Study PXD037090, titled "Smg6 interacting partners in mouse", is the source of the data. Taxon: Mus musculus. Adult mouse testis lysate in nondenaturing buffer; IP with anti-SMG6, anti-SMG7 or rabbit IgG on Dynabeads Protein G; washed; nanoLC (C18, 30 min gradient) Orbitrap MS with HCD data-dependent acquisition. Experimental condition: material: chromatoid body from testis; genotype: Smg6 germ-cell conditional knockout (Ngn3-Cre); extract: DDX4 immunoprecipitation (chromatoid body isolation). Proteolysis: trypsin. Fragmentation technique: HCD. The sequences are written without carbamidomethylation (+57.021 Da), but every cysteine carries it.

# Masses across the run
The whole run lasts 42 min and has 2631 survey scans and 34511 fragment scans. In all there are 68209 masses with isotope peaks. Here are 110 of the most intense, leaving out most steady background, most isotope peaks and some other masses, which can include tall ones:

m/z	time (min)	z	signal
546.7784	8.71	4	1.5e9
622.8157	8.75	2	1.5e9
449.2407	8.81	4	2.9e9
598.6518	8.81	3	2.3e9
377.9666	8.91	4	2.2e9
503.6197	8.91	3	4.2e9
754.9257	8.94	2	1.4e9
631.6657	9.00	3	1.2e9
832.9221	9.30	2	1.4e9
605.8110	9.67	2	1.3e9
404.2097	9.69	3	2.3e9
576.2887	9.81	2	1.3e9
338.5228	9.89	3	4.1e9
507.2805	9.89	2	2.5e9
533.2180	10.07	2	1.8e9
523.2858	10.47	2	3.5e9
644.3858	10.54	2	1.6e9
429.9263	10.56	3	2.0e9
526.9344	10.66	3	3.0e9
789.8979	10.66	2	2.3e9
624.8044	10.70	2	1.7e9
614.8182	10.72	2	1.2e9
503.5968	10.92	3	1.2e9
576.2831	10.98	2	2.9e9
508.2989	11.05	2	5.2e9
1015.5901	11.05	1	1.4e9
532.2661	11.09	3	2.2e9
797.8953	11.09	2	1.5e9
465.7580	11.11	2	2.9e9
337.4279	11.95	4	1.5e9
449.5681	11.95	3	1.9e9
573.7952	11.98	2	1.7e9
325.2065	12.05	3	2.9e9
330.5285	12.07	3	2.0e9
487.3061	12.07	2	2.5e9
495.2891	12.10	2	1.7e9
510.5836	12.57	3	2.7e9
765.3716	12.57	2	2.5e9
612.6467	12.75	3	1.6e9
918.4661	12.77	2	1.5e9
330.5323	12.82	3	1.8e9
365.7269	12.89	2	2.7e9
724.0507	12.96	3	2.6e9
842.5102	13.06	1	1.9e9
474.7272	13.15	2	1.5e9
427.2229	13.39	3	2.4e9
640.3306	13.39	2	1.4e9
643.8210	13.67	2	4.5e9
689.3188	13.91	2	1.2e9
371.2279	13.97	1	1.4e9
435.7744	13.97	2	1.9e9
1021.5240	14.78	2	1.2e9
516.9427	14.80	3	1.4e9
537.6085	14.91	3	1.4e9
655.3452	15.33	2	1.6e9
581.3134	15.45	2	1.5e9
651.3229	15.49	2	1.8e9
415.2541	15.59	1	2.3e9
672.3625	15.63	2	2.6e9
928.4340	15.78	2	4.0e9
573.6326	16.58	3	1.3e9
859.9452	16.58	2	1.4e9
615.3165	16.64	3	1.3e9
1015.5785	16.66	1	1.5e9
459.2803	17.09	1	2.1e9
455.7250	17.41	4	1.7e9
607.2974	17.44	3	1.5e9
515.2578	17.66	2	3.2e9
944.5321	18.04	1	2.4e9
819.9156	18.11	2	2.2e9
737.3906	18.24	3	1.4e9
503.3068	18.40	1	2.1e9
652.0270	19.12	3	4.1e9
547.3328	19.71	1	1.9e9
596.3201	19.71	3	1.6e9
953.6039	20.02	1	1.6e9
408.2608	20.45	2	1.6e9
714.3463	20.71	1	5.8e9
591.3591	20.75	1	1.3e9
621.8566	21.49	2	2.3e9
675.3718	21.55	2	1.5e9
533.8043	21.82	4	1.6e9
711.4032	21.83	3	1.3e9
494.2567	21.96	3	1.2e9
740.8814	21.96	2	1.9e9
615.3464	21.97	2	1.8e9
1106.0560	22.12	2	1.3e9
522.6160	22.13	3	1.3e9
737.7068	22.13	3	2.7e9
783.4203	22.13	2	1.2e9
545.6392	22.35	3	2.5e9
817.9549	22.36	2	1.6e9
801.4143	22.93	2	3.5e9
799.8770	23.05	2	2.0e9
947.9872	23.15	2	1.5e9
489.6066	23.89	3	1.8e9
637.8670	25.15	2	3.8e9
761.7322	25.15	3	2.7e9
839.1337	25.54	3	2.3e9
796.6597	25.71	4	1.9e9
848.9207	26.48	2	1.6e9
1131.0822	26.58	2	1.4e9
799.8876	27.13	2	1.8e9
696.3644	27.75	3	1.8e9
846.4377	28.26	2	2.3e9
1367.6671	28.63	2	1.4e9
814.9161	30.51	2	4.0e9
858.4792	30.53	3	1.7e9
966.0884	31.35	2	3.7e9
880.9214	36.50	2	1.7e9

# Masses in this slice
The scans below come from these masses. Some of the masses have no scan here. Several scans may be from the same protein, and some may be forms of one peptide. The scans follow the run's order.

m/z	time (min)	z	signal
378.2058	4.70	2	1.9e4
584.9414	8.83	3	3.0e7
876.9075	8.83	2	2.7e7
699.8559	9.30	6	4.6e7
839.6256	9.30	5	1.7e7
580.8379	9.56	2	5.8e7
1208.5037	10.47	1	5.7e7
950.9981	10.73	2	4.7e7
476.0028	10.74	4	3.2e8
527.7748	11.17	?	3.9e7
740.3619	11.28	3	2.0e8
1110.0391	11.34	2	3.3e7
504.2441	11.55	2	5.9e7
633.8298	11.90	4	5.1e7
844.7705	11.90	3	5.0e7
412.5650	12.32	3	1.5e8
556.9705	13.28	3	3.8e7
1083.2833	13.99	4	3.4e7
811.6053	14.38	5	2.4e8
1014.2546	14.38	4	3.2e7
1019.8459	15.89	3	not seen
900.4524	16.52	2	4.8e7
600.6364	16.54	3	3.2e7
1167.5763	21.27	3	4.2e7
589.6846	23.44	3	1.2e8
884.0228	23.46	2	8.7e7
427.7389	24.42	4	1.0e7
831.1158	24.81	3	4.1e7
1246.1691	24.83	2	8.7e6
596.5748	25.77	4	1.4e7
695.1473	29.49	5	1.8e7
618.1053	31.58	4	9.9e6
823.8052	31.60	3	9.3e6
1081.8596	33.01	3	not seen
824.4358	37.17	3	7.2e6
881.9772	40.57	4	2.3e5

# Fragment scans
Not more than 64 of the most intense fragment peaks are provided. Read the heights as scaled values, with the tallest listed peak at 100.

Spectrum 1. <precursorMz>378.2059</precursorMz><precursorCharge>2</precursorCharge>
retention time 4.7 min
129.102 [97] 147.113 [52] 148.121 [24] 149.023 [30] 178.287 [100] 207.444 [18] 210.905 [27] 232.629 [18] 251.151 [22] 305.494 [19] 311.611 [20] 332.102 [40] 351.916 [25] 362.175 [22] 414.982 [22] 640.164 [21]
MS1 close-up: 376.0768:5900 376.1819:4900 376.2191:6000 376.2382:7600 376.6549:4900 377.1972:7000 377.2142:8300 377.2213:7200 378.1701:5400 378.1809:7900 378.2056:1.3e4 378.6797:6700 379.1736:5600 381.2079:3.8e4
Putative IDs:
1) HLSEAAK - 0.45
From: Disheveled-associated activator of morphogenesis 2 (Daam2, Q80U19), if the peptide is right
Assignments: y1-H2O at 129.10 | y1 at 147.11 | b2 at 251.15

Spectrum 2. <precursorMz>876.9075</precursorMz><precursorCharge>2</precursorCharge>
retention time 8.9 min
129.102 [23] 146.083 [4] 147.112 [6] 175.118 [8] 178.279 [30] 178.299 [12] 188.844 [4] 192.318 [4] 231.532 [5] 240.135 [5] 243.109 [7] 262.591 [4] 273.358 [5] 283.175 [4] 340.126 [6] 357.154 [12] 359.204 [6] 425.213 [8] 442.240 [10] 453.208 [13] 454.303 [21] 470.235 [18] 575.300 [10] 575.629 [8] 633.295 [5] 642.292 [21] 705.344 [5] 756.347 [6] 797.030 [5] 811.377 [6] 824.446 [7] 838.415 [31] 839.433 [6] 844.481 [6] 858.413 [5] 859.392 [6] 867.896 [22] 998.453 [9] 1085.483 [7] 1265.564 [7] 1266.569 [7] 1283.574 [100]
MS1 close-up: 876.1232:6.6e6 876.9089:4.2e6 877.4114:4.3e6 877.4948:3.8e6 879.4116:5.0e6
Putative IDs:
1) GGQNLPTSCPASHSSPR - 0.99
From: Centrosomal protein of 41 kDa (Cep41, Q99NF3)
Assignments: y1 at 175.12 | b3 at 243.11 | b4-NH3 at 340.13 | b4 at 357.15 | y3 at 359.20 | a5 at 442.24 | b5-NH3 at 453.21 | b5 at 470.24 | y12-H2O^2+ at 633.30 | y12^2+ at 642.29 | y15-NH3^2+ at 811.38 | y8 at 838.42 | precursor-H2O^2+ at 867.90 | y9 at 998.45 | y10 at 1085.48 | y12-H2O at 1265.56 | y12-NH3 at 1266.57 | y12 at 1283.57

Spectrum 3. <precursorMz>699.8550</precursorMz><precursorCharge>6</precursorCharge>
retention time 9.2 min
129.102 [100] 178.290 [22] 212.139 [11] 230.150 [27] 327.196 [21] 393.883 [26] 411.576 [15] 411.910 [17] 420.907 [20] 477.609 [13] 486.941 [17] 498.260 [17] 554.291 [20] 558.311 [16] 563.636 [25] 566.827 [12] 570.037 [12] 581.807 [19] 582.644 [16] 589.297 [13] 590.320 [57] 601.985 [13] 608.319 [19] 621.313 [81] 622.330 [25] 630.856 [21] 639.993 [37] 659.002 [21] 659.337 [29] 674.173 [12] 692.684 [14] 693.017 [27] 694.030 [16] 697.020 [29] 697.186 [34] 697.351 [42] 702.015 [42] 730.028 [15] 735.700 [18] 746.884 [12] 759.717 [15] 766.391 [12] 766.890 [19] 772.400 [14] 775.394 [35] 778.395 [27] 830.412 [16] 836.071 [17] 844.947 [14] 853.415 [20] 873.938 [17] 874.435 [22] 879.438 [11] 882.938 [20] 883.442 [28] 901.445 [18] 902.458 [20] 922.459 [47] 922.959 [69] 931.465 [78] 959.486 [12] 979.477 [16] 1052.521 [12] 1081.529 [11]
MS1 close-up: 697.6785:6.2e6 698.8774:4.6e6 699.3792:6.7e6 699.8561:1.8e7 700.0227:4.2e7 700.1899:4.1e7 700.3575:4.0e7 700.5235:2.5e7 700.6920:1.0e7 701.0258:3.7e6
Putative IDs:
1) RPFRPRPPQQPTTEGGDGETKPSQGPTDGSRPEPQRPR - 0.90
From: Y-box-binding protein 2 (Ybx2, Q9Z2C8)
Assignments: internal-TK-H2O at 212.14 | internal-TK at 230.15 | y5^2+ at 327.20 | y10^3+ at 393.88 | b10^3+ at 420.91 | b12^3+ at 486.94 | y13^3+ at 498.26 | b9-NH3^2+ at 558.31 | b14^3+ at 563.64 | b9^2+ at 566.83 | y10-NH3^2+ at 581.81 | b15^3+ at 582.64 | y10^2+ at 590.32 | internal-PEPQR at 608.32 | y17^3+ at 621.31 | b10^2+ at 630.86 | b17^3+ at 639.99 | b18^3+ at 659.00 | b18^3+ 13C at 659.34 | precursor-NH3^6+ at 697.02 | precursor-NH3^6+ 13C at 697.19 | precursor-NH3^6+ 13C2 at 697.35 | b19^3+ at 702.02 | b20^3+ at 735.70 | y13^2+ at 746.88 | y21^3+ at 759.72 | y14-H2O^2+ at 766.39 | y14-H2O^2+ 13C at 766.89 | y14^2+ at 775.39 | b21^3+ at 778.40 | y15-H2O^2+ at 830.41 | y24^3+ at 836.07 | b14^2+ at 844.95 | y16-H2O^2+ at 873.94 | y16-H2O^2+ 13C at 874.44 | y16^2+ at 882.94 | y16^2+ 13C at 883.44 | b25^3+ at 901.45 | y17-H2O^2+ at 922.46 | y17-NH3^2+ at 922.96 | y17^2+ at 931.47 | b17^2+ at 959.49 | b18-NH3^2+ at 979.48 | b19^2+ at 1052.52

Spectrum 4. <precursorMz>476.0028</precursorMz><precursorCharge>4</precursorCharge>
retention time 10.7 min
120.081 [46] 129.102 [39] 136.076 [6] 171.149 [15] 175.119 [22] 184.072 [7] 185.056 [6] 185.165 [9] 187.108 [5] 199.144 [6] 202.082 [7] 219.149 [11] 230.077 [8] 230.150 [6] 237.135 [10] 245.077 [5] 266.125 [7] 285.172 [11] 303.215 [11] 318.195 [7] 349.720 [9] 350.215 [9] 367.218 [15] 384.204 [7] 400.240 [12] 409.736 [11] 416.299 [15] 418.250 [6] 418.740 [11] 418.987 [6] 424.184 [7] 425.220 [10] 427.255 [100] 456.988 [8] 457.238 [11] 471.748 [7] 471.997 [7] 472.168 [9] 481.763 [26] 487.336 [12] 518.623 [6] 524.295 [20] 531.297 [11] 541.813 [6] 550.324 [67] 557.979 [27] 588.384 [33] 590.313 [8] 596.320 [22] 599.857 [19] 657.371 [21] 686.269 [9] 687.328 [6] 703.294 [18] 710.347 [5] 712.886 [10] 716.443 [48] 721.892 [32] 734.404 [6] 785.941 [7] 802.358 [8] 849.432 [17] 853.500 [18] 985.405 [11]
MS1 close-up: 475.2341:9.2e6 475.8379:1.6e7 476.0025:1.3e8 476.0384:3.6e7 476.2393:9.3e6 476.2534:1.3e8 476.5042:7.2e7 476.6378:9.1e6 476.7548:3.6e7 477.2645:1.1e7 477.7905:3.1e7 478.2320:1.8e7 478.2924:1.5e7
Putative IDs:
1) NDTKEDVFVHQTAIKR - 0.99
From: Y-box-binding protein 2 (Ybx2, Q9Z2C8)
Assignments: imm. F at 120.08 | y1 at 175.12 | a2 at 202.08 | b2 at 230.08 | internal-TK at 230.15 | internal-VH at 237.14 | internal-ED at 245.08 | internal-HQ at 266.13 | y7^3+ at 285.17 | y2 at 303.22 | y8^3+ at 318.20 | y6-H2O^2+ at 349.72 | y6-NH3^2+ at 350.22 | y9^3+ at 367.22 | internal-FVH at 384.20 | y10^3+ at 400.24 | y3 at 416.30 | y7-H2O^2+ at 418.25 | y7-NH3^2+ at 418.74 | y7^2+ at 427.26 | precursor-NH3^4+ at 471.75 | precursor-NH3^4+ 13C at 472.00 | y4 at 487.34 | y13^3+ at 524.30 | y9-NH3^2+ at 541.81 | y9^2+ at 550.32 | y14^3+ at 557.98 | y5 at 588.38 | y15^3+ at 596.32 | y10^2+ at 599.86 | y11^2+ at 657.37 | b6-NH3 at 686.27 | b6 at 703.29 | y12-H2O^2+ at 712.89 | y6 at 716.44 | y12^2+ at 721.89 | y13^2+ at 785.94 | b7 at 802.36 | y7 at 853.50

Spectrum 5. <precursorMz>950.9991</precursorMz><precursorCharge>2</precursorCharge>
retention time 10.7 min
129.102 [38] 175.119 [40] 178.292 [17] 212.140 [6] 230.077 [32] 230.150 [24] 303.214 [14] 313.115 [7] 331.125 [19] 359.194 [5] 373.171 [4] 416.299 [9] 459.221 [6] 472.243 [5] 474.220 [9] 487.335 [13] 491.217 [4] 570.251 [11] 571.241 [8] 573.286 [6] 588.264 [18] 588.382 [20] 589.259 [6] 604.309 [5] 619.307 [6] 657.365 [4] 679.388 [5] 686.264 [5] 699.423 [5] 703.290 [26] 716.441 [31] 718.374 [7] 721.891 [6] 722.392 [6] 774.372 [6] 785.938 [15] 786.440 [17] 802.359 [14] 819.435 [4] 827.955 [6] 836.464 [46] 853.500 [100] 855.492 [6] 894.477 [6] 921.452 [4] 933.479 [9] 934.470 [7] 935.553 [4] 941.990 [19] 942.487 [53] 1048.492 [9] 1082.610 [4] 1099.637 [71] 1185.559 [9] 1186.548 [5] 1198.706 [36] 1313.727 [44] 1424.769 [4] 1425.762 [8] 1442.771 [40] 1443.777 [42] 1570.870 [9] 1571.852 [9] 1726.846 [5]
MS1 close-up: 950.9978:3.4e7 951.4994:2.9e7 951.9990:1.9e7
Same neutral mass as scan 4, in a different charge state and at about the same time. Shared peaks include that scan's y3, y4, y5, y6, y7, y11^2+, y12^2+ and y13^2+.
Putative IDs:
1) NDTKEDVFVHQTAIKR - 0.99
From: Y-box-binding protein 2 (Ybx2, Q9Z2C8)
Assignments: y1 at 175.12 | internal-TK-H2O at 212.14 | b2 at 230.08 | internal-TK at 230.15 | y2 at 303.21 | b3-H2O at 313.12 | b3 at 331.13 | internal-TKE at 359.19 | internal-KED at 373.17 | y3 at 416.30 | b4 at 459.22 | internal-KEDV at 472.24 | internal-DTKE at 474.22 | y4 at 487.34 | internal-EDVF at 491.22 | b5-H2O at 570.25 | b5-NH3 at 571.24 | b5 at 588.26 | y5 at 588.38 | y11^2+ at 657.37 | b6-NH3 at 686.26 | b6 at 703.29 | y6 at 716.44 | y12^2+ at 721.89 | y12^2+ 13C at 722.39 | y13^2+ at 785.94 | y13^2+ 13C at 786.44 | b7 at 802.36 | y14-NH3^2+ at 827.96 | y14^2+ at 836.46 | y7 at 853.50 | precursor-H2O^2+ at 941.99 | precursor-NH3^2+ at 942.49 | b9 at 1048.49 | y9-NH3 at 1082.61 | y9 at 1099.64 | b10 at 1185.56 | y10 at 1198.71 | y11 at 1313.73 | y12-H2O at 1424.77 | y12 at 1442.77 | y12 13C at 1443.78 | y13 at 1570.87

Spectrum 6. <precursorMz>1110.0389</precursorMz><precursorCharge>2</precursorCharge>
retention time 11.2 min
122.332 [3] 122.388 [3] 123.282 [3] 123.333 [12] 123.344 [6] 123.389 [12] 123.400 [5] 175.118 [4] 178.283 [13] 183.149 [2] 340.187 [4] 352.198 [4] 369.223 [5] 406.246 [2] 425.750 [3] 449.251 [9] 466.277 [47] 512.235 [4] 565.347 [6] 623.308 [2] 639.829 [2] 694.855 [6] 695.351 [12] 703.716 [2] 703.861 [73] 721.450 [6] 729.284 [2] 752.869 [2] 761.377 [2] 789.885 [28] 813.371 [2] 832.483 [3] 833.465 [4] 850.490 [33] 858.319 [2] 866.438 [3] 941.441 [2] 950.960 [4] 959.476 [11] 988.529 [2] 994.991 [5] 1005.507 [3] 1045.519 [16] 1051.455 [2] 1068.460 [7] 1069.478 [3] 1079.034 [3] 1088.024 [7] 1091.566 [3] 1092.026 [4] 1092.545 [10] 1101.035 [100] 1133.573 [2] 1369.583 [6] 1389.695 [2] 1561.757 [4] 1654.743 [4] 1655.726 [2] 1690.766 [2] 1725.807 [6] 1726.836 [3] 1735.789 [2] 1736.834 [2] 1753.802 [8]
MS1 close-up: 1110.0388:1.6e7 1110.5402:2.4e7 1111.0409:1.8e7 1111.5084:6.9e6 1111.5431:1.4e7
Putative IDs:
1) ETAPLEGDQQQGDERVPPPR - 0.99
From: Y-box-binding protein 2 (Ybx2, Q9Z2C8)
Assignments: y1 at 175.12 | internal-PLE at 340.19 | y3-NH3 at 352.20 | y3 at 369.22 | y4-NH3 at 449.25 | y4 at 466.28 | internal-PLEGD at 512.24 | y5 at 565.35 | b6-H2O at 623.31 | y11^2+ at 639.83 | y12-H2O^2+ at 694.86 | y12-NH3^2+ at 695.35 | y12^2+ at 703.86 | y6 at 721.45 | y13-NH3^2+ at 752.87 | y13^2+ at 761.38 | y14^2+ at 789.89 | b8 at 813.37 | y7-H2O at 832.48 | y7-NH3 at 833.47 | y7 at 850.49 | y17-NH3^2+ at 950.96 | y17^2+ at 959.48 | y18^2+ at 994.99 | y9-NH3 at 1005.51 | y19^2+ at 1045.52 | b10-H2O at 1051.46 | b10 at 1069.48 | precursor-H2O^2+ at 1101.04 | y10-NH3 at 1133.57 | b13 at 1369.58 | y12-NH3 at 1389.70 | y14-NH3 at 1561.76 | b15 at 1654.74 | y15-NH3 at 1690.77 | a16 at 1725.81 | b16-H2O at 1735.79 | b16 at 1753.80

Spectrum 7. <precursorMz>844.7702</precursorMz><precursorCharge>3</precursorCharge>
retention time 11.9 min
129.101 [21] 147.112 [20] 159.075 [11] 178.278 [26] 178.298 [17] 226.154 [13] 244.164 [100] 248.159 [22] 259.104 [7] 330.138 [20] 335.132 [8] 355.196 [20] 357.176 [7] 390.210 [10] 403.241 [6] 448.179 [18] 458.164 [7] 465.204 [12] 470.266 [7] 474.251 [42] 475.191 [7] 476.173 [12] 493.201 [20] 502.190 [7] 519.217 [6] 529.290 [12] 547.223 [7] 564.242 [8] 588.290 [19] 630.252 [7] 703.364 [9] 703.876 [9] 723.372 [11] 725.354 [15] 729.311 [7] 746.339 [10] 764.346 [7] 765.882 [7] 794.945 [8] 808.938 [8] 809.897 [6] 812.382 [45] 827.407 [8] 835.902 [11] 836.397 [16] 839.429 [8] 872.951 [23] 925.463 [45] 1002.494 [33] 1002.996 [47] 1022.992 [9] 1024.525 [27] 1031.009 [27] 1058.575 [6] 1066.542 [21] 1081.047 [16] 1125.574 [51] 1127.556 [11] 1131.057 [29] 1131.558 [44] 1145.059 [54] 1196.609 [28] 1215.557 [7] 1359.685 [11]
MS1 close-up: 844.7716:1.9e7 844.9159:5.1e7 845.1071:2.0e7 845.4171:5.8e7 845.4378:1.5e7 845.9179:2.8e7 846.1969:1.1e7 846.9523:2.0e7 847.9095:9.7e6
Putative IDs:
1) FVRGPRPPNQQQPIEGSDGVEPK - 0.90
From: Y-box-binding protein 2 (Ybx2, Q9Z2C8)
Assignments: y1-H2O at 129.10 | y1 at 147.11 | y2-H2O at 226.15 | y2 at 244.16 | y3-H2O at 355.20 | y7-H2O^2+ at 357.18 | b3 at 403.24 | y5 at 529.29 | b12^2+ at 703.36 | b15^2+ at 872.95 | b18^2+ at 1002.49 | b18^2+ 13C at 1003.00 | b19^2+ at 1031.01 | y11 at 1127.56 | b21^2+ at 1145.06

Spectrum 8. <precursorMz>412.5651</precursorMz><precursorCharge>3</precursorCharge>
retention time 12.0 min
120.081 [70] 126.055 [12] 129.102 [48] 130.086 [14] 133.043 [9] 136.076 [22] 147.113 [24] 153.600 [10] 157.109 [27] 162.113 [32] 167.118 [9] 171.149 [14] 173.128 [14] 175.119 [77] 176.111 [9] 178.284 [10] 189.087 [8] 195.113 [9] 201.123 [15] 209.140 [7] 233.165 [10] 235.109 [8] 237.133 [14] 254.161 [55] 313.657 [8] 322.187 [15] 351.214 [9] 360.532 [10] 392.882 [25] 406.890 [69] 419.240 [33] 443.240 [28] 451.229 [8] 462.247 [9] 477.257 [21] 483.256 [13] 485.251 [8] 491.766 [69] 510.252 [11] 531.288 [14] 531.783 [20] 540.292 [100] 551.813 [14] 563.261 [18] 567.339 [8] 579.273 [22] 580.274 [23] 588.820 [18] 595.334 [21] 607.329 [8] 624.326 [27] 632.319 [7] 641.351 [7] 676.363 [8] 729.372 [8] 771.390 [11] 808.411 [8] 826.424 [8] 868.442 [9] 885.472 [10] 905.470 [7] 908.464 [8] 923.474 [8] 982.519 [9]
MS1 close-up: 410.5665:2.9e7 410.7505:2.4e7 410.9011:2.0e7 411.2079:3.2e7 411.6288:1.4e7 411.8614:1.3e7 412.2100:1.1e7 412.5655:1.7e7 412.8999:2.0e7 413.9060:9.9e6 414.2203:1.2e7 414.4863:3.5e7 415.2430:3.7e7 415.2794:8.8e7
Putative IDs:
1) RPPPFFYRR - 0.99
From: Y-box-binding protein 2 (Ybx2, Q9Z2C8)
Assignments: imm. F at 120.08 | imm. Y at 136.08 | y1-H2O at 157.11 | internal-PP-CO at 167.12 | y1 at 175.12 | b3^2+ at 176.11 | internal-PP at 195.11 | b2-NH3 at 237.13 | b2 at 254.16 | b3 at 351.21 | y8^3+ at 360.53 | precursor-NH3^3+ at 406.89 | y6^2+ at 443.24 | y3-NH3 at 477.26 | y7-NH3^2+ at 483.26 | y7^2+ at 491.77 | b8^2+ at 531.29 | y8-NH3^2+ at 531.78 | y8^2+ at 540.29 | a5 at 567.34 | b5 at 595.33 | y4-NH3 at 624.33 | y4 at 641.35 | y5-NH3 at 771.39 | internal-PPFFYR at 808.41 | y6-NH3 at 868.44 | y6 at 885.47 | b7 at 905.47 | y7 at 982.52

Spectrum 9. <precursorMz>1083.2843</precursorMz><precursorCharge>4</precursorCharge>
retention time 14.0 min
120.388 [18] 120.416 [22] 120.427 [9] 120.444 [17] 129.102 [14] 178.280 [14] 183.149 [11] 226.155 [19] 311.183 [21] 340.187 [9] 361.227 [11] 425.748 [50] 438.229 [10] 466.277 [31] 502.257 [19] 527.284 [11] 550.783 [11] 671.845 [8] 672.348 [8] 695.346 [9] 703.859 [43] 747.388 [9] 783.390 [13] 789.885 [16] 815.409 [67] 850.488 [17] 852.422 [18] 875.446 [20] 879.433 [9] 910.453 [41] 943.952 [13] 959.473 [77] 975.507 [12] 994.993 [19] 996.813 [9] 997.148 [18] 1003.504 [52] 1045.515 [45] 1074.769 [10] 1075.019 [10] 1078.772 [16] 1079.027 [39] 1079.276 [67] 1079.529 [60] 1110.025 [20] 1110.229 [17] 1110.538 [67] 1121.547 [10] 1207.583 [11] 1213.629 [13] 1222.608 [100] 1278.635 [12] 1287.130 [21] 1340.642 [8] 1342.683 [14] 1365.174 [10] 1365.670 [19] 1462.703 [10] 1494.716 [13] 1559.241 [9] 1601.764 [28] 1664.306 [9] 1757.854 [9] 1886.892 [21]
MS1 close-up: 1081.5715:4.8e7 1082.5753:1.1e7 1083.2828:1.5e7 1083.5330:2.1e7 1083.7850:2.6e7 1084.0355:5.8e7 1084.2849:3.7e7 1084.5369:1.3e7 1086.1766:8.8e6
Compared with scan 6, this peptide measures about 2111.04 Da heavier. Recurring here: that scan's y4, y7, y12^2+, y14^2+, y17^2+, y18^2+ and y19^2+.
Putative IDs:
1) GPRPPNQQQPIEGSDGVEPKETAPLEGDQQQGDERVPPPR - 0.99
From: Y-box-binding protein 2 (Ybx2, Q9Z2C8)
Assignments: internal-PK at 226.16 | b3 at 311.18 | internal-PIE at 340.19 | y6^2+ at 361.23 | y7^2+ at 425.75 | b8^2+ at 438.23 | y4 at 466.28 | b9^2+ at 502.26 | internal-PKETA at 527.28 | b10^2+ at 550.78 | b12^2+ at 671.85 | b12^2+ 13C at 672.35 | y12-NH3^2+ at 695.35 | y12^2+ at 703.86 | b7 at 747.39 | y14^2+ at 789.89 | y22^3+ at 815.41 | y7 at 850.49 | b8 at 875.45 | b17^2+ at 879.43 | y25^3+ at 910.45 | b18^2+ at 943.95 | y17^2+ at 959.47 | a9 at 975.51 | y18^2+ at 994.99 | y28^3+ at 996.81 | y28^3+ 13C at 997.15 | b9 at 1003.50 | y19^2+ at 1045.52 | precursor-H2O^4+ at 1078.77 | precursor-NH3^4+ at 1079.03 | precursor-NH3^4+ 13C at 1079.28 | precursor-NH3^4+ 13C2 at 1079.53 | y22^2+ at 1222.61 | y23^2+ at 1287.13 | y37^3+ at 1340.64 | b12 at 1342.68 | y25^2+ at 1365.17 | y25^2+ 13C at 1365.67 | b28^2+ at 1462.70 | y28^2+ at 1494.72 | y29^2+ at 1559.24 | b15 at 1601.76 | y31^2+ at 1664.31 | b17 at 1757.85 | b18 at 1886.89

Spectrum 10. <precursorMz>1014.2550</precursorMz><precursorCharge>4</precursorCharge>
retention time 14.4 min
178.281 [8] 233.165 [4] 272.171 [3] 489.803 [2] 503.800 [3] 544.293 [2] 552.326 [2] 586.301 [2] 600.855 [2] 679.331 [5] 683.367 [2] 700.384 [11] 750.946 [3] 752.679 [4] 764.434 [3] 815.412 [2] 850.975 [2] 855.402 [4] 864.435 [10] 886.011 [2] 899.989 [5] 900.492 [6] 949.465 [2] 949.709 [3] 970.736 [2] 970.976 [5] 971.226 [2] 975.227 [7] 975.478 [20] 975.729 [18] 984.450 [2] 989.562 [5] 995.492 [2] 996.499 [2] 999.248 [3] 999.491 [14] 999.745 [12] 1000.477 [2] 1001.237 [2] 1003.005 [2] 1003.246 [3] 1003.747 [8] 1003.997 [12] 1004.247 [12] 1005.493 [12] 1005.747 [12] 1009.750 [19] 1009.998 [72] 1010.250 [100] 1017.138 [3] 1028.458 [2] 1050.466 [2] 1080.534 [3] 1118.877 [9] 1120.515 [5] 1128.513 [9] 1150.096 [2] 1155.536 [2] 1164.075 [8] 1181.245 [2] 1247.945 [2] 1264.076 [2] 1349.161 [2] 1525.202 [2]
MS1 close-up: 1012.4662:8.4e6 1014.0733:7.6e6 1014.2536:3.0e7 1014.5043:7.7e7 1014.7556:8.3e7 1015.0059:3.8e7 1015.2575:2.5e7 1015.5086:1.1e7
Putative IDs:
1) FIPRPRPAAPPPMVAEAPSGGTEPGSEGERAEDSGQRPR - 0.90
From: Y-box-binding protein 2 (Ybx2, Q9Z2C8)
Assignments: a2 at 233.17 | y2 at 272.17 | b9^2+ at 503.80 | b10^2+ at 552.33 | y10^2+ at 586.30 | b11^2+ at 600.86 | y12^2+ at 679.33 | y6 at 700.38 | y22^3+ at 752.68 | b14^2+ at 764.43 | y7 at 815.41 | y16-H2O^2+ at 855.40 | b17^2+ at 899.99 | b17^2+ 13C at 900.49 | y29^3+ at 984.45 | b9-NH3 at 989.56 | precursor-H2O^4+ at 1009.75 | precursor-NH3^4+ at 1010.00 | precursor-NH3^4+ 13C at 1010.25 | b32^3+ at 1080.53 | b33^3+ at 1118.88 | y22^2+ at 1128.51 | y25^2+ at 1264.08

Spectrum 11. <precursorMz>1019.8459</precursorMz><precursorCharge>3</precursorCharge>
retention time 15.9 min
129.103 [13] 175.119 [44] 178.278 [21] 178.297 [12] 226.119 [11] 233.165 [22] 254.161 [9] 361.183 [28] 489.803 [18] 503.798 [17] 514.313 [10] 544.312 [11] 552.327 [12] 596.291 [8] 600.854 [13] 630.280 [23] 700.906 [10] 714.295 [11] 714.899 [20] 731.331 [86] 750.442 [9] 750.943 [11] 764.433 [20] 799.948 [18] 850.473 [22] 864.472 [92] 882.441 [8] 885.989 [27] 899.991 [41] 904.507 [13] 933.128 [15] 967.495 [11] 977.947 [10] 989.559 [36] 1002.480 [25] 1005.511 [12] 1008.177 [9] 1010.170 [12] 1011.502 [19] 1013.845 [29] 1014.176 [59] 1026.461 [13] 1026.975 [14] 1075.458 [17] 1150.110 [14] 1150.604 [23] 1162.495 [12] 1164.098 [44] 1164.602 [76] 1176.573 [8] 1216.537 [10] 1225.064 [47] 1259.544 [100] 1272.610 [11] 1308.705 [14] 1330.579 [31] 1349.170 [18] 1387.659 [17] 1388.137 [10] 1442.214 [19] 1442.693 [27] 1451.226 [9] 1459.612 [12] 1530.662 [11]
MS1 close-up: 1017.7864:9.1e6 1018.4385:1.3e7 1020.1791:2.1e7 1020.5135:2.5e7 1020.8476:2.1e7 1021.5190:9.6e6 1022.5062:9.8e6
Compared with scan 10, this peptide measures about 996.48 Da lighter. Recurring here: scan 10's b9^2+, b10^2+, b11^2+, b14^2+ and b17^2+. Shifted by that mass, divided by the ion's charge: scan 10's y22^2+ to 630.28 (y13^2+ here).
Putative IDs:
1) FIPRPRPAAPPPMVAEAPSGGTEPGSEGER - 0.90
From: Y-box-binding protein 2 (Ybx2, Q9Z2C8)
Assignments: y1 at 175.12 | a2 at 233.17 | internal-PR at 254.16 | y3 at 361.18 | b9^2+ at 503.80 | b4 at 514.31 | b10^2+ at 552.33 | b11^2+ at 600.85 | y13^2+ at 630.28 | y7-NH3 at 714.30 | b13^2+ at 714.90 | y7 at 731.33 | b6-NH3 at 750.44 | b14^2+ at 764.43 | b15^2+ at 799.95 | b16^2+ at 864.47 | b17^2+ at 899.99 | y28^3+ at 933.13 | y20^2+ at 977.95 | b9-NH3 at 989.56 | precursor-H2O^3+ at 1013.85 | precursor-NH3^3+ at 1014.18 | y21^2+ at 1026.46 | y11 at 1075.46 | y12 at 1162.50 | b23^2+ at 1164.10 | b23^2+ 13C at 1164.60 | y13 at 1259.54 | y26^2+ at 1272.61 | y14 at 1330.58 | b27^2+ at 1349.17 | b29^2+ at 1442.21 | y15 at 1459.61 | y16 at 1530.66

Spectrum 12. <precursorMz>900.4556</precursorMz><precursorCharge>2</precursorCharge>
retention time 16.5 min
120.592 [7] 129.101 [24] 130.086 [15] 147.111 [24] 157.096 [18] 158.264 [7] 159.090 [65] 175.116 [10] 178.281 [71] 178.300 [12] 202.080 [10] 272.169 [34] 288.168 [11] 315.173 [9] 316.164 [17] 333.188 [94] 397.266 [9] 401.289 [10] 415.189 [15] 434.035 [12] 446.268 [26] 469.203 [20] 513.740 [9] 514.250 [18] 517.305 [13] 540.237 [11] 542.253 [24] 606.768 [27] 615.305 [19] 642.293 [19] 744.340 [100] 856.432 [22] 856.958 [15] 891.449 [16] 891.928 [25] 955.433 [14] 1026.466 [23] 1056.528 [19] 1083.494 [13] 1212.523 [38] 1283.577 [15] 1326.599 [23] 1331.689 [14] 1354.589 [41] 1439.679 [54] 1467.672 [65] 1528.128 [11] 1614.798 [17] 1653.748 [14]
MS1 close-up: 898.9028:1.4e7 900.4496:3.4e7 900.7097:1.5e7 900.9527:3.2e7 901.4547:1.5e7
Putative IDs:
1) REEVTEPGGAGEAALWK - 0.90
From: Tudor and KH domain-containing protein (Tdrkh, Q80VL1)
Assignments: y1-H2O at 129.10 | y1-NH3 at 130.09 | y1 at 147.11 | imm. W at 159.09 | y2-NH3 at 316.16 | y2 at 333.19 | b3 at 415.19 | y3 at 446.27 | b10^2+ at 513.74 | b4 at 514.25 | y4 at 517.31 | b11^2+ at 542.25 | b12^2+ at 606.77 | b5 at 615.31 | b13^2+ at 642.29 | b6 at 744.34 | precursor-H2O^2+ at 891.45 | precursor-NH3^2+ at 891.93 | b9 at 955.43 | b10 at 1026.47 | y11 at 1056.53 | b11 at 1083.49 | b12 at 1212.52 | b13 at 1283.58 | b14 at 1354.59 | b15 at 1467.67 | b16 at 1653.75

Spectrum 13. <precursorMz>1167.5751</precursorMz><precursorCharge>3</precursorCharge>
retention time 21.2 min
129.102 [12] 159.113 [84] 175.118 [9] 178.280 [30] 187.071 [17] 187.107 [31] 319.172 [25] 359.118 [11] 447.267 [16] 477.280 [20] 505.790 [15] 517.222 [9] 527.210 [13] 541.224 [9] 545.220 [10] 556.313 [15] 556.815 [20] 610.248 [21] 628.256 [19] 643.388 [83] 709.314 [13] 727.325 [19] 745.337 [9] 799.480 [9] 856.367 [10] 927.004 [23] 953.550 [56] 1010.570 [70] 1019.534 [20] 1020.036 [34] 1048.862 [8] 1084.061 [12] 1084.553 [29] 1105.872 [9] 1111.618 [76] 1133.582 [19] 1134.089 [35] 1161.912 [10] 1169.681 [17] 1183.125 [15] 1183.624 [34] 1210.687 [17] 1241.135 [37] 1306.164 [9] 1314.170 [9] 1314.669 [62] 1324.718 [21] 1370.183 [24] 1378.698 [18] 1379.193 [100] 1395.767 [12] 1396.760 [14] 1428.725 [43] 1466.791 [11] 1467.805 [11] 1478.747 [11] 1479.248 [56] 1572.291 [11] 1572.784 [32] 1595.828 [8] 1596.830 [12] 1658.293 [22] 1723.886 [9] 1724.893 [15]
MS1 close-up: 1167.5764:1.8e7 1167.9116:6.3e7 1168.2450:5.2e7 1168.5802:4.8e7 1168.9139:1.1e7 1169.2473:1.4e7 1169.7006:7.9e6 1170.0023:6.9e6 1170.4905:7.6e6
Putative IDs:
1) SVGDGETVEFDVVEGEKGAEAANVTGPGGVPVKGSR - 0.99
From: a variant or close relative of Y-box-binding protein 2 (Ybx2, Q9Z2C8)
Assignments: a2 at 159.11 | y1 at 175.12 | internal-GE at 187.07 | b2 at 187.11 | y3 at 319.17 | internal-GDGE at 359.12 | y4 at 447.27 | y10^2+ at 477.28 | y11^2+ at 505.79 | a6 at 517.22 | b6-H2O at 527.21 | b6 at 545.22 | y12^2+ at 556.31 | y12^2+ 13C at 556.82 | b7-H2O at 628.26 | y6 at 643.39 | b8-H2O at 727.33 | b8 at 745.34 | y8 at 799.48 | b9-H2O at 856.37 | y10 at 953.55 | y11 at 1010.57 | y22^2+ at 1019.53 | y22^2+ 13C at 1020.04 | y23^2+ at 1084.06 | y12 at 1111.62 | y24^2+ at 1133.58 | y24^2+ 13C at 1134.09 | precursor-NH3^3+ at 1161.91 | y25^2+ at 1183.13 | y25^2+ 13C at 1183.62 | y13 at 1210.69 | y27^2+ at 1314.17 | y14 at 1324.72 | y28-NH3^2+ at 1370.18 | y28^2+ at 1378.70 | y15 at 1395.77 | y15 13C at 1396.76 | y16 at 1466.79 | y16 13C at 1467.81 | y30^2+ at 1478.75 | y17 at 1595.83 | y17 13C at 1596.83 | y19 at 1723.89 | y19 13C at 1724.89

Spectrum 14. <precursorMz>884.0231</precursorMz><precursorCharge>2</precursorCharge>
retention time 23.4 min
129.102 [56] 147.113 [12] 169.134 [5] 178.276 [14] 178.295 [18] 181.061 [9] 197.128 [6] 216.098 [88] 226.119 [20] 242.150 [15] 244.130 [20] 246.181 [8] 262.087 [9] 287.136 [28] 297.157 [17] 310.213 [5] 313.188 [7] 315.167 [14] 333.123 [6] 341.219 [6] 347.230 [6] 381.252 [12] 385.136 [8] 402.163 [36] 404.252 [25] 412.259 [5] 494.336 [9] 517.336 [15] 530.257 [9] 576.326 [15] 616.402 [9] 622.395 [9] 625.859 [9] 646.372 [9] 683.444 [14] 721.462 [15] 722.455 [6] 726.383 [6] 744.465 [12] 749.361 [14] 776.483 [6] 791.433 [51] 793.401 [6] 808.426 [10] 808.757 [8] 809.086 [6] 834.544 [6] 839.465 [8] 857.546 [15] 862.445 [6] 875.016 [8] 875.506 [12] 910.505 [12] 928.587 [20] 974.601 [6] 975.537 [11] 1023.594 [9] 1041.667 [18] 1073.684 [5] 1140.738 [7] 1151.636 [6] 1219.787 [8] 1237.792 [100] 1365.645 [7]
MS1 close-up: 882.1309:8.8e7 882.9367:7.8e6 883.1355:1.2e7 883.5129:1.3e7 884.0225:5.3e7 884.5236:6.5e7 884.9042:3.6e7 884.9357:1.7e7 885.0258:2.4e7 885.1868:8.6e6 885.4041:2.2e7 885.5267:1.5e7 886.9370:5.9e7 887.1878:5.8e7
Putative IDs:
1) SQADKPVLAIQVLGTVK - 0.99
From: Y-box-binding protein 2 (Ybx2, Q9Z2C8)
Assignments: y1-H2O at 129.10 | y1 at 147.11 | internal-PV-CO at 169.13 | internal-PV at 197.13 | b2 at 216.10 | internal-IQ at 242.15 | internal-DK at 244.13 | y2 at 246.18 | b3 at 287.14 | internal-PVL at 310.21 | internal-AIQ at 313.19 | internal-ADK at 315.17 | internal-IQV at 341.22 | y3 at 347.23 | internal-PVLA at 381.25 | b4-NH3 at 385.14 | b4 at 402.16 | y4 at 404.25 | internal-AIQV at 412.26 | internal-PVLAI at 494.34 | y5 at 517.34 | b5 at 530.26 | b11^2+ at 576.33 | y6 at 616.40 | internal-PVLAIQ at 622.40 | b12^2+ at 625.86 | y13^2+ at 683.44 | b7 at 726.38 | y7 at 744.47 | y15^2+ at 776.48 | b8 at 839.47 | y8 at 857.55 | precursor-H2O^2+ at 875.02 | precursor-NH3^2+ at 875.51 | b9 at 910.51 | y9 at 928.59 | b10 at 1023.59 | y10 at 1041.67 | y11 at 1140.74 | b11 at 1151.64 | y12-H2O at 1219.79 | y12 at 1237.79

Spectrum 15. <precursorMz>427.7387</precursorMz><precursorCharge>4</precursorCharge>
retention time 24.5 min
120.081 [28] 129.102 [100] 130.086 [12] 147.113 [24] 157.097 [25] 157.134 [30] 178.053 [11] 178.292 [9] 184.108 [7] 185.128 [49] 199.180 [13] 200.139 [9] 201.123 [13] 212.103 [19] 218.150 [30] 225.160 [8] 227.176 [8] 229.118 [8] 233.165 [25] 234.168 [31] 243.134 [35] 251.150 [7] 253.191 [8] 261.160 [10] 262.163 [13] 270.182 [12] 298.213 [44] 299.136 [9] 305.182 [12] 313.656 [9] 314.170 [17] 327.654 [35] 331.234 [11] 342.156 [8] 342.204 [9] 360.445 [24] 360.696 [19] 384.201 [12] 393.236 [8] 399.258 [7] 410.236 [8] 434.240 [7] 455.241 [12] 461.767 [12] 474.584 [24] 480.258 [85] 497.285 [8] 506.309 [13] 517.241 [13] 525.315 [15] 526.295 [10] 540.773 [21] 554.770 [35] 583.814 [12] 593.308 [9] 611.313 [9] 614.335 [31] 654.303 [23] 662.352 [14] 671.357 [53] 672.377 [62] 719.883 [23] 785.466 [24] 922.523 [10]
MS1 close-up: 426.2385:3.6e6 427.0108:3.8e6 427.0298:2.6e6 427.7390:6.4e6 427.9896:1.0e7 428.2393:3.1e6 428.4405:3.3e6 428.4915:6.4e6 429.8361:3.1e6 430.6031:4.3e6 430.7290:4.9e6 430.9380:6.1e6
Putative IDs:
1) GVIPNSFAHIFGHIAK - 0.99
From: Kinesin-like protein KIF3A (Kif3a, P28741)
Assignments: imm. F at 120.08 | a2 at 129.10 | y1-NH3 at 130.09 | y1 at 147.11 | b2 at 157.10 | internal-IA-CO at 157.13 | internal-PN-CO at 184.11 | internal-IA at 185.13 | y2-H2O at 200.14 | y2-NH3 at 201.12 | internal-PN at 212.10 | y2 at 218.15 | internal-IF-CO at 233.17 | internal-HI at 251.15 | internal-IF at 261.16 | b3 at 270.18 | internal-PNS at 299.14 | y3 at 331.23 | internal-FGH at 342.16 | y13^4+ at 360.45 | y13^4+ 13C at 360.70 | y7^2+ at 393.24 | internal-HIFG at 455.24 | y8^2+ at 461.77 | y13^3+ at 480.26 | y9^2+ at 497.29 | internal-PNSFA at 517.24 | y5 at 525.32 | y11^2+ at 614.34 | internal-PNSFAH at 654.30 | y12-H2O^2+ at 662.35 | y12^2+ at 671.36 | y6 at 672.38 | y13^2+ at 719.88 | y7 at 785.47 | y8 at 922.52

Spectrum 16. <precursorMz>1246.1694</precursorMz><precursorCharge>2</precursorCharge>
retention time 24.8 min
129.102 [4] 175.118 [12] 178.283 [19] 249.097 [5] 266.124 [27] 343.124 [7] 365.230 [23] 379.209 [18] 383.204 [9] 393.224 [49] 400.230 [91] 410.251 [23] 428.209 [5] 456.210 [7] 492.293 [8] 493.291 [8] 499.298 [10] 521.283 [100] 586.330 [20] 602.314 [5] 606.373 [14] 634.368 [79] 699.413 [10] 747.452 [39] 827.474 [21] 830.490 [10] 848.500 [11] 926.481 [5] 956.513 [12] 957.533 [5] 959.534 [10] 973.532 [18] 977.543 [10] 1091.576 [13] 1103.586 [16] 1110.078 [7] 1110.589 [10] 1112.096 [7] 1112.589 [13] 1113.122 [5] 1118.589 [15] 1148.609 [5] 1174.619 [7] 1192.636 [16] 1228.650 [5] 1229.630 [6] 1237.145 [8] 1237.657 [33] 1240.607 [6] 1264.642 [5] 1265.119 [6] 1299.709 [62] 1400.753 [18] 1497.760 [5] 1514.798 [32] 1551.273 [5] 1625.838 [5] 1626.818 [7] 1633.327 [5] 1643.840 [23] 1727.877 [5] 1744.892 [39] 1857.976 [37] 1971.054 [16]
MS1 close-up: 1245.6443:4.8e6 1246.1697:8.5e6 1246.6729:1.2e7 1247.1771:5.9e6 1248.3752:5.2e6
Putative IDs:
1) AAIHQILTENTPVFEQLSVPQR - 0.99
From: Tudor and KH domain-containing protein (Tdrkh, Q80VL1)
Assignments: y1 at 175.12 | internal-HQ at 266.12 | a4 at 365.23 | internal-IHQ at 379.21 | y3-NH3 at 383.20 | b4 at 393.22 | y3 at 400.23 | internal-IHQI at 492.29 | a5 at 493.29 | y4 at 499.30 | b5 at 521.28 | y5 at 586.33 | a6 at 606.37 | b6 at 634.37 | y6 at 699.41 | b7 at 747.45 | y7 at 827.47 | b8-H2O at 830.49 | b8 at 848.50 | y8 at 956.51 | b9-H2O at 959.53 | b9 at 977.54 | b10 at 1091.58 | y9 at 1103.59 | y19-NH3^2+ at 1110.08 | y19-NH3^2+ 13C at 1110.59 | y19^2+ at 1118.59 | b11-H2O at 1174.62 | b11 at 1192.64 | precursor-NH3^2+ at 1237.66 | y11 at 1299.71 | y12 at 1400.75 | y13-NH3 at 1497.76 | y13 at 1514.80 | y14-H2O at 1625.84 | y14-NH3 at 1626.82 | y14 at 1643.84 | y15 at 1744.89 | y16 at 1857.98 | y17 at 1971.05

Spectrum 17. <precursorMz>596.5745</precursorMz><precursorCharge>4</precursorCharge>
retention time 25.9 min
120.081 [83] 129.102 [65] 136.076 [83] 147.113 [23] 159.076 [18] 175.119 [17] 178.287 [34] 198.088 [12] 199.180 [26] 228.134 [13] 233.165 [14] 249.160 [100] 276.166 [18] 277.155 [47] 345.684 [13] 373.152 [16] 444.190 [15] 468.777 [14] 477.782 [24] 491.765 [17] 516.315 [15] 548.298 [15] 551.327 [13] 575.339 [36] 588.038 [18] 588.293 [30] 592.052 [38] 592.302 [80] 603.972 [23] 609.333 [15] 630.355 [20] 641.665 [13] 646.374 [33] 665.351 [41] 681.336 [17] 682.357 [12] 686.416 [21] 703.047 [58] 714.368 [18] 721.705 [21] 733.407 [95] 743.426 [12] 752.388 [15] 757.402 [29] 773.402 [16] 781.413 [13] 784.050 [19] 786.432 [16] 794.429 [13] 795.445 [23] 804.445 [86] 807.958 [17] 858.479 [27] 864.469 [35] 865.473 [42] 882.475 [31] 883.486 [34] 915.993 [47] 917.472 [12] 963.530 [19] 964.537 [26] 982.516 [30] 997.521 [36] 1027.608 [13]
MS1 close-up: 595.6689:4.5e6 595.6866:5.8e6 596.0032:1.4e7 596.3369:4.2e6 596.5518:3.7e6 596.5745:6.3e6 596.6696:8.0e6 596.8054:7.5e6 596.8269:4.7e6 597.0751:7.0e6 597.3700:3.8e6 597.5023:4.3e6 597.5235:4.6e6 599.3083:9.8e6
Putative IDs:
1) IYLYDTSDEKKLDIGLELVR - 0.99
From: Tudor and KH domain-containing protein (Tdrkh, Q80VL1)
Assignments: imm. Y at 136.08 | y1 at 175.12 | a2 at 249.16 | b2 at 277.16 | y4 at 516.32 | y17^3+ at 665.35 | y6 at 686.42 | y18^3+ at 703.05 | y19^3+ at 757.40 | y14^2+ at 807.96 | y15^2+ at 858.48 | y16^2+ at 915.99 | y17^2+ at 997.52 | y9 at 1027.61

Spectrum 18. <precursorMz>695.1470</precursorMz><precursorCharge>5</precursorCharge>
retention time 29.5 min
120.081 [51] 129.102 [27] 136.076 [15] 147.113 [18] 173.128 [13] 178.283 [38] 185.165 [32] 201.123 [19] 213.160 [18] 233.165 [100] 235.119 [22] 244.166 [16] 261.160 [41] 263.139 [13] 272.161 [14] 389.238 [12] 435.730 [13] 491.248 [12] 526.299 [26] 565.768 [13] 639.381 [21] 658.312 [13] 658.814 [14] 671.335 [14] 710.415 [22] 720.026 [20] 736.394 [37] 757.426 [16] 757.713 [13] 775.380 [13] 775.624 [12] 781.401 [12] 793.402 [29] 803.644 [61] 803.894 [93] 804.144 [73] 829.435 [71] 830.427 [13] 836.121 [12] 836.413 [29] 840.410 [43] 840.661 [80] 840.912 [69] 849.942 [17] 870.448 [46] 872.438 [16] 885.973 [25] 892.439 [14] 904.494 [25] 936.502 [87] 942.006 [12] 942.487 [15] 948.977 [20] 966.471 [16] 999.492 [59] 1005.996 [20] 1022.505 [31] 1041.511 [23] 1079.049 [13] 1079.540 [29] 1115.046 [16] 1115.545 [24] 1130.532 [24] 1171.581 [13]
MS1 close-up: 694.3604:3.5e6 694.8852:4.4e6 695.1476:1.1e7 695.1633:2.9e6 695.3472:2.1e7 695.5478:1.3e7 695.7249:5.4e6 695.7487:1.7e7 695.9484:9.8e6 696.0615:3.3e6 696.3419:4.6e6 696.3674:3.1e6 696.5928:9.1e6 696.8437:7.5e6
Putative IDs:
1) IFLQDIKKPDRDDWESGLNAMECALHLEK - 0.90
From: Ferritin heavy chain (Fth1, P09528)
Assignments: imm. F at 120.08 | y1-H2O at 129.10 | y1 at 147.11 | a2 at 233.17 | b2 at 261.16 | y3 at 389.24 | y7^2+ at 435.73 | y8-H2O^2+ at 491.25 | y4 at 526.30 | y9^2+ at 565.77 | y5 at 639.38 | y11^2+ at 658.31 | y11^2+ 13C at 658.81 | y6 at 710.42 | b19^3+ at 757.71 | b20^3+ at 781.40 | y7 at 870.45 | b14^2+ at 885.97 | y8 at 999.49 | b17^2+ at 1022.51 | b18^2+ at 1079.05 | y9 at 1130.53 | b20^2+ at 1171.58

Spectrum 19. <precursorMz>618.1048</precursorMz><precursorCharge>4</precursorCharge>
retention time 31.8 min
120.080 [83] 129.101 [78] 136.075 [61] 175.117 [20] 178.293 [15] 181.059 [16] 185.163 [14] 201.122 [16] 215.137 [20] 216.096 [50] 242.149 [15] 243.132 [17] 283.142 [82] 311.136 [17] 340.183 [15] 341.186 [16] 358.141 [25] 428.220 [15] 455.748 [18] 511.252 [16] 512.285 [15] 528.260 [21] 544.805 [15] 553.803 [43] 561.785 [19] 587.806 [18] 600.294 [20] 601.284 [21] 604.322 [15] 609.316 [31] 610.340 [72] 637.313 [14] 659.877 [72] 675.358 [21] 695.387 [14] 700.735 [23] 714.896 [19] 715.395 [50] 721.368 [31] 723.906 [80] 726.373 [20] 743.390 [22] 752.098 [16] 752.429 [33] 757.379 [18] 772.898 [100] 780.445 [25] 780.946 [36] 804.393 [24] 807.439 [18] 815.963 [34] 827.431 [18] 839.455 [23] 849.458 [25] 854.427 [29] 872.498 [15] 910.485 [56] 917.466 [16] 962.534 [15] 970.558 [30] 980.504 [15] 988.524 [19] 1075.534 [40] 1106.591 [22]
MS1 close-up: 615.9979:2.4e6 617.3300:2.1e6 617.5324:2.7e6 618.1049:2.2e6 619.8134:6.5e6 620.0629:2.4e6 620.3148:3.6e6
Compared with scan 14, the neutral mass is about 702.36 Da heavier. Shared peaks include scan 14's b2, b7, b8 and b9. Moved by the same mass: that scan's y1 to 849.46 (y6 here), y4 to 1106.59 (y9 here).
Putative IDs:
1) SQADKPVLAIQVLGTVKWFNVR - 0.99
From: Y-box-binding protein 2 (Ybx2, Q9Z2C8)
Assignments: imm. F at 120.08 | y1 at 175.12 | internal-TV at 201.12 | b2 at 216.10 | internal-IQ at 242.15 | b9^2+ at 455.75 | b10^2+ at 512.29 | y9-H2O^2+ at 544.81 | y9^2+ at 553.80 | y10^2+ at 610.34 | y11^2+ at 659.88 | y12-H2O^2+ at 714.90 | y12-NH3^2+ at 715.40 | y5 at 721.37 | y12^2+ at 723.91 | b7 at 726.37 | y20^3+ at 752.10 | b15-H2O^2+ at 752.43 | y13^2+ at 780.45 | y13^2+ 13C at 780.95 | y14-NH3^2+ at 807.44 | y14^2+ at 815.96 | b8 at 839.46 | y6 at 849.46 | y15^2+ at 872.50 | b9 at 910.49 | y17^2+ at 970.56 | y9 at 1106.59

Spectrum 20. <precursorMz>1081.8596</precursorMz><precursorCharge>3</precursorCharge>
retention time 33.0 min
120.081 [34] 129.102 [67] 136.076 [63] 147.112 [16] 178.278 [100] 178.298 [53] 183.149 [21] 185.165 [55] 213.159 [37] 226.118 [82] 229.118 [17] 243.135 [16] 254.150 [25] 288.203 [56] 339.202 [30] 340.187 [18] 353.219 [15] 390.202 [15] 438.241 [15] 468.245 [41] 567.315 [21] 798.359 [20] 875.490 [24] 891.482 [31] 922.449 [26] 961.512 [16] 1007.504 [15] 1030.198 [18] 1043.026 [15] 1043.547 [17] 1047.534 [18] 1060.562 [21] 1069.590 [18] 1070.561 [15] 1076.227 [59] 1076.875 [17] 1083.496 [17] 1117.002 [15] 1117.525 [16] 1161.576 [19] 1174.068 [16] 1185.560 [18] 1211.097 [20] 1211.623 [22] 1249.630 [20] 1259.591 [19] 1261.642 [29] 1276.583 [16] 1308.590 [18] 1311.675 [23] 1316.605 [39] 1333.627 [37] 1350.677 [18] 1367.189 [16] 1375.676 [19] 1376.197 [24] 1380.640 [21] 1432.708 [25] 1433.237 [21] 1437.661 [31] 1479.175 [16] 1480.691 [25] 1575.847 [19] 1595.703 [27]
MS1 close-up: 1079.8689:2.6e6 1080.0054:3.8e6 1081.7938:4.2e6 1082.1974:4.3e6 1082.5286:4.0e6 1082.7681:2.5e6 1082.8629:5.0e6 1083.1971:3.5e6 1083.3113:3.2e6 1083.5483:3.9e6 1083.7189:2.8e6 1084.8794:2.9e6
Putative IDs:
1) VLGTLENGNLDLYFVDFGDNGDCALKDLR - 0.90
From: Tudor and KH domain-containing protein (Tdrkh, Q80VL1)
Assignments: imm. F at 120.08 | imm. Y at 136.08 | a2 at 185.17 | b2 at 213.16 | y2 at 288.20 | b4-H2O at 353.22 | y7^2+ at 438.24 | y14^2+ at 798.36 | y7 at 875.49 | y9 at 1047.53 | y19^2+ at 1117.00 | y10 at 1161.58 | y11-NH3 at 1259.59 | y11 at 1276.58 | y12-NH3 at 1316.61 | y12 at 1333.63 | y24^2+ at 1380.64 | y26-NH3^2+ at 1479.18 | y13 at 1480.69 | y14 at 1595.70

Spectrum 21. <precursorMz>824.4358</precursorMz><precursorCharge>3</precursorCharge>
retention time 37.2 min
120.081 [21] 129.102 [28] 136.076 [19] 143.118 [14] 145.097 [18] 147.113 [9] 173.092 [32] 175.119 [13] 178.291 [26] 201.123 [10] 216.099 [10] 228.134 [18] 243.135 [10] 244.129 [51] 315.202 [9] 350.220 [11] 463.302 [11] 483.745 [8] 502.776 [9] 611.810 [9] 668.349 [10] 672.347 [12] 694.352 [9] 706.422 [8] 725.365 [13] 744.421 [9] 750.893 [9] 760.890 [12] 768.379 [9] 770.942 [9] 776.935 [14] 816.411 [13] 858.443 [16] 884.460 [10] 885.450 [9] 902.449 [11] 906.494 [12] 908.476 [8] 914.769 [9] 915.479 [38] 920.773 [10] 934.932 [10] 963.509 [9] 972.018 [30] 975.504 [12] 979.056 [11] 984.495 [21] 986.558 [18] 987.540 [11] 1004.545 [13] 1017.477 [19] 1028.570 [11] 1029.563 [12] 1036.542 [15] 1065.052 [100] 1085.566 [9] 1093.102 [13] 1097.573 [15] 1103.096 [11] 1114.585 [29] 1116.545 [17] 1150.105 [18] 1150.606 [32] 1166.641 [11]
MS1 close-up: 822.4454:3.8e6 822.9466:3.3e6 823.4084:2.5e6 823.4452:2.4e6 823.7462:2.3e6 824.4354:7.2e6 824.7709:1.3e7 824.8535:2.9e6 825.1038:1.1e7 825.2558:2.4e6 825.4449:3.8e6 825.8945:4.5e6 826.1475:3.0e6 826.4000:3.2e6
Putative IDs:
1) TAAVGEICEEGLRVLEGLAASGLR - 0.90
From: tRNA (guanine(26)-N(2))-dimethyltransferase (Trmt1, Q3TX08)
Assignments: a2 at 145.10 | b2 at 173.09 | y1 at 175.12 | internal-ASG at 216.10 | internal-AVG at 228.13 | b3 at 244.13 | y14^2+ at 706.42 | y15^2+ at 770.94 | y17^2+ at 915.48 | y18-NH3^2+ at 963.51 | y18^2+ at 972.02 | y10 at 986.56 | y19^2+ at 1036.54 | y20^2+ at 1065.05 | y21^2+ at 1114.59 | y22^2+ at 1150.11 | y22^2+ 13C at 1150.61

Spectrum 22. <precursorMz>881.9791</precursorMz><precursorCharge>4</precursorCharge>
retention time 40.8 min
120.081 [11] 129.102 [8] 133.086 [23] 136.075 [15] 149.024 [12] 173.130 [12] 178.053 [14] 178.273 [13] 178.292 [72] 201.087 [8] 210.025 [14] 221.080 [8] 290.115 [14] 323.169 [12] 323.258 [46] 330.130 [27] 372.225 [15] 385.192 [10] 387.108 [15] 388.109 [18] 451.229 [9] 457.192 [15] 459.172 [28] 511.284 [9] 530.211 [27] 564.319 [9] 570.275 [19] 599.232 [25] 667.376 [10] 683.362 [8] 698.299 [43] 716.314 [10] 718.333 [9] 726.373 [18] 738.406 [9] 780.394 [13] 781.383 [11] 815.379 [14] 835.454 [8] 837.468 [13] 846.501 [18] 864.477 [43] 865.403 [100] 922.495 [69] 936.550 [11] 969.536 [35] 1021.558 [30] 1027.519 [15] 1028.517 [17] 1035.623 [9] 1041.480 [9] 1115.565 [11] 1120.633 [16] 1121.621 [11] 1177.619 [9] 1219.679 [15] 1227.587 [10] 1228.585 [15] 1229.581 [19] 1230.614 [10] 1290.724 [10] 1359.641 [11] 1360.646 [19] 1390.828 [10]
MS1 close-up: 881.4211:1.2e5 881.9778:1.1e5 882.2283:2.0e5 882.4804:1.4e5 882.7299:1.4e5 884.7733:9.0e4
Putative IDs:
1) [Acetyl]-SEAEASVVATAAPAATVPATAAGVVAVVVPVPAGEPQK - 0.90
From: Y-box-binding protein 2 (Ybx2, Q9Z2C8)
Assignments: y1-H2O at 129.10 | b3 at 330.13 | y3 at 372.23 | b4 at 459.17 | y10^2+ at 511.28 | b5 at 530.21 | b6-H2O at 599.23 | b7-H2O at 698.30 | b7 at 716.31 | y7 at 726.37 | b8 at 815.38 | y9 at 922.50 | y10 at 1021.56 | y11 at 1120.63 | y13 at 1290.72

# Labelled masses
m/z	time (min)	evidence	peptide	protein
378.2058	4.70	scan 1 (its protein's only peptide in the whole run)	HLSEAAK (only a guess)	Daam2, if the peptide is right (rests on one peptide)
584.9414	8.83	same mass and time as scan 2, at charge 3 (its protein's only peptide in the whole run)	GGQNLPTSCPASHSSPR	Cep41 (rests on one peptide)
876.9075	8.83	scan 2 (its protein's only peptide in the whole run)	GGQNLPTSCPASHSSPR	Cep41 (rests on one peptide)
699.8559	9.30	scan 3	RPFRPRPPQQPTTEGGDGETKPSQGPTDGSRPEPQRPR	Ybx2
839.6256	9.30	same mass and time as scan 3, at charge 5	RPFRPRPPQQPTTEGGDGETKPSQGPTDGSRPEPQRPR	Ybx2
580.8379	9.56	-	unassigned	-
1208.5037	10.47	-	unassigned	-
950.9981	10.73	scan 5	NDTKEDVFVHQTAIKR	Ybx2
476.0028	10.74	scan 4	NDTKEDVFVHQTAIKR	Ybx2
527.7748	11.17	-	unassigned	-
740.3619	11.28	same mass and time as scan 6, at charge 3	ETAPLEGDQQQGDERVPPPR	Ybx2
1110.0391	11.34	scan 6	ETAPLEGDQQQGDERVPPPR	Ybx2
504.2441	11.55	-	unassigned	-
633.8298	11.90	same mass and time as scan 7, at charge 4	FVRGPRPPNQQQPIEGSDGVEPK	Ybx2
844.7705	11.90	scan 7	FVRGPRPPNQQQPIEGSDGVEPK	Ybx2
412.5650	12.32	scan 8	RPPPFFYRR	Ybx2
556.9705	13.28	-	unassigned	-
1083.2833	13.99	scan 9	GPRPPNQQQPIEGSDGVEPKETAPLEGDQQQGDERVPPPR	Ybx2
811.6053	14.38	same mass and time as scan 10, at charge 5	FIPRPRPAAPPPMVAEAPSGGTEPGSEGERAEDSGQRPR	Ybx2
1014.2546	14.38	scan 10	FIPRPRPAAPPPMVAEAPSGGTEPGSEGERAEDSGQRPR	Ybx2
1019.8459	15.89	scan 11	FIPRPRPAAPPPMVAEAPSGGTEPGSEGER	Ybx2
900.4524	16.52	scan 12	REEVTEPGGAGEAALWK	Tdrkh
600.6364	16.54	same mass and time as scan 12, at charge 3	REEVTEPGGAGEAALWK	Tdrkh
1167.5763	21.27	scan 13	SVGDGETVEFDVVEGEKGAEAANVTGPGGVPVKGSR	a variant or close relative of Ybx2
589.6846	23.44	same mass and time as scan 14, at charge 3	SQADKPVLAIQVLGTVK	Ybx2
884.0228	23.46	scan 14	SQADKPVLAIQVLGTVK	Ybx2
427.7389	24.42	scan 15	GVIPNSFAHIFGHIAK	Kif3a
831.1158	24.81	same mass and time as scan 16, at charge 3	AAIHQILTENTPVFEQLSVPQR	Tdrkh
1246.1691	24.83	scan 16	AAIHQILTENTPVFEQLSVPQR	Tdrkh
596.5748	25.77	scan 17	IYLYDTSDEKKLDIGLELVR	Tdrkh
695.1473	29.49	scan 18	IFLQDIKKPDRDDWESGLNAMECALHLEK	Fth1
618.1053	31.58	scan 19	SQADKPVLAIQVLGTVKWFNVR	Ybx2
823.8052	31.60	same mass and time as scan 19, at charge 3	SQADKPVLAIQVLGTVKWFNVR	Ybx2
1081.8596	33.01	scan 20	VLGTLENGNLDLYFVDFGDNGDCALKDLR	Tdrkh
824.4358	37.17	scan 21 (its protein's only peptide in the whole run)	TAAVGEICEEGLRVLEGLAASGLR	Trmt1 (rests on one peptide)
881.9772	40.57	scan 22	[Acetyl]-SEAEASVVATAAPAATVPATAAGVVAVVVPVPAGEPQK	Ybx2

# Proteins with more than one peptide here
- Scans 3, 4, 5, 6, 7, 8, 9, 10, 11, 13, 14, 19 and 22: 12 peptides of Y-box-binding protein 2 (Ybx2, Q9Z2C8) or of its close relatives.
- Scans 12, 16, 17 and 20: 4 peptides of Tudor and KH domain-containing protein (Tdrkh, Q80VL1). These scans cover residues 113-134, 222-238, 375-403 and 469-488 of its 560 residues.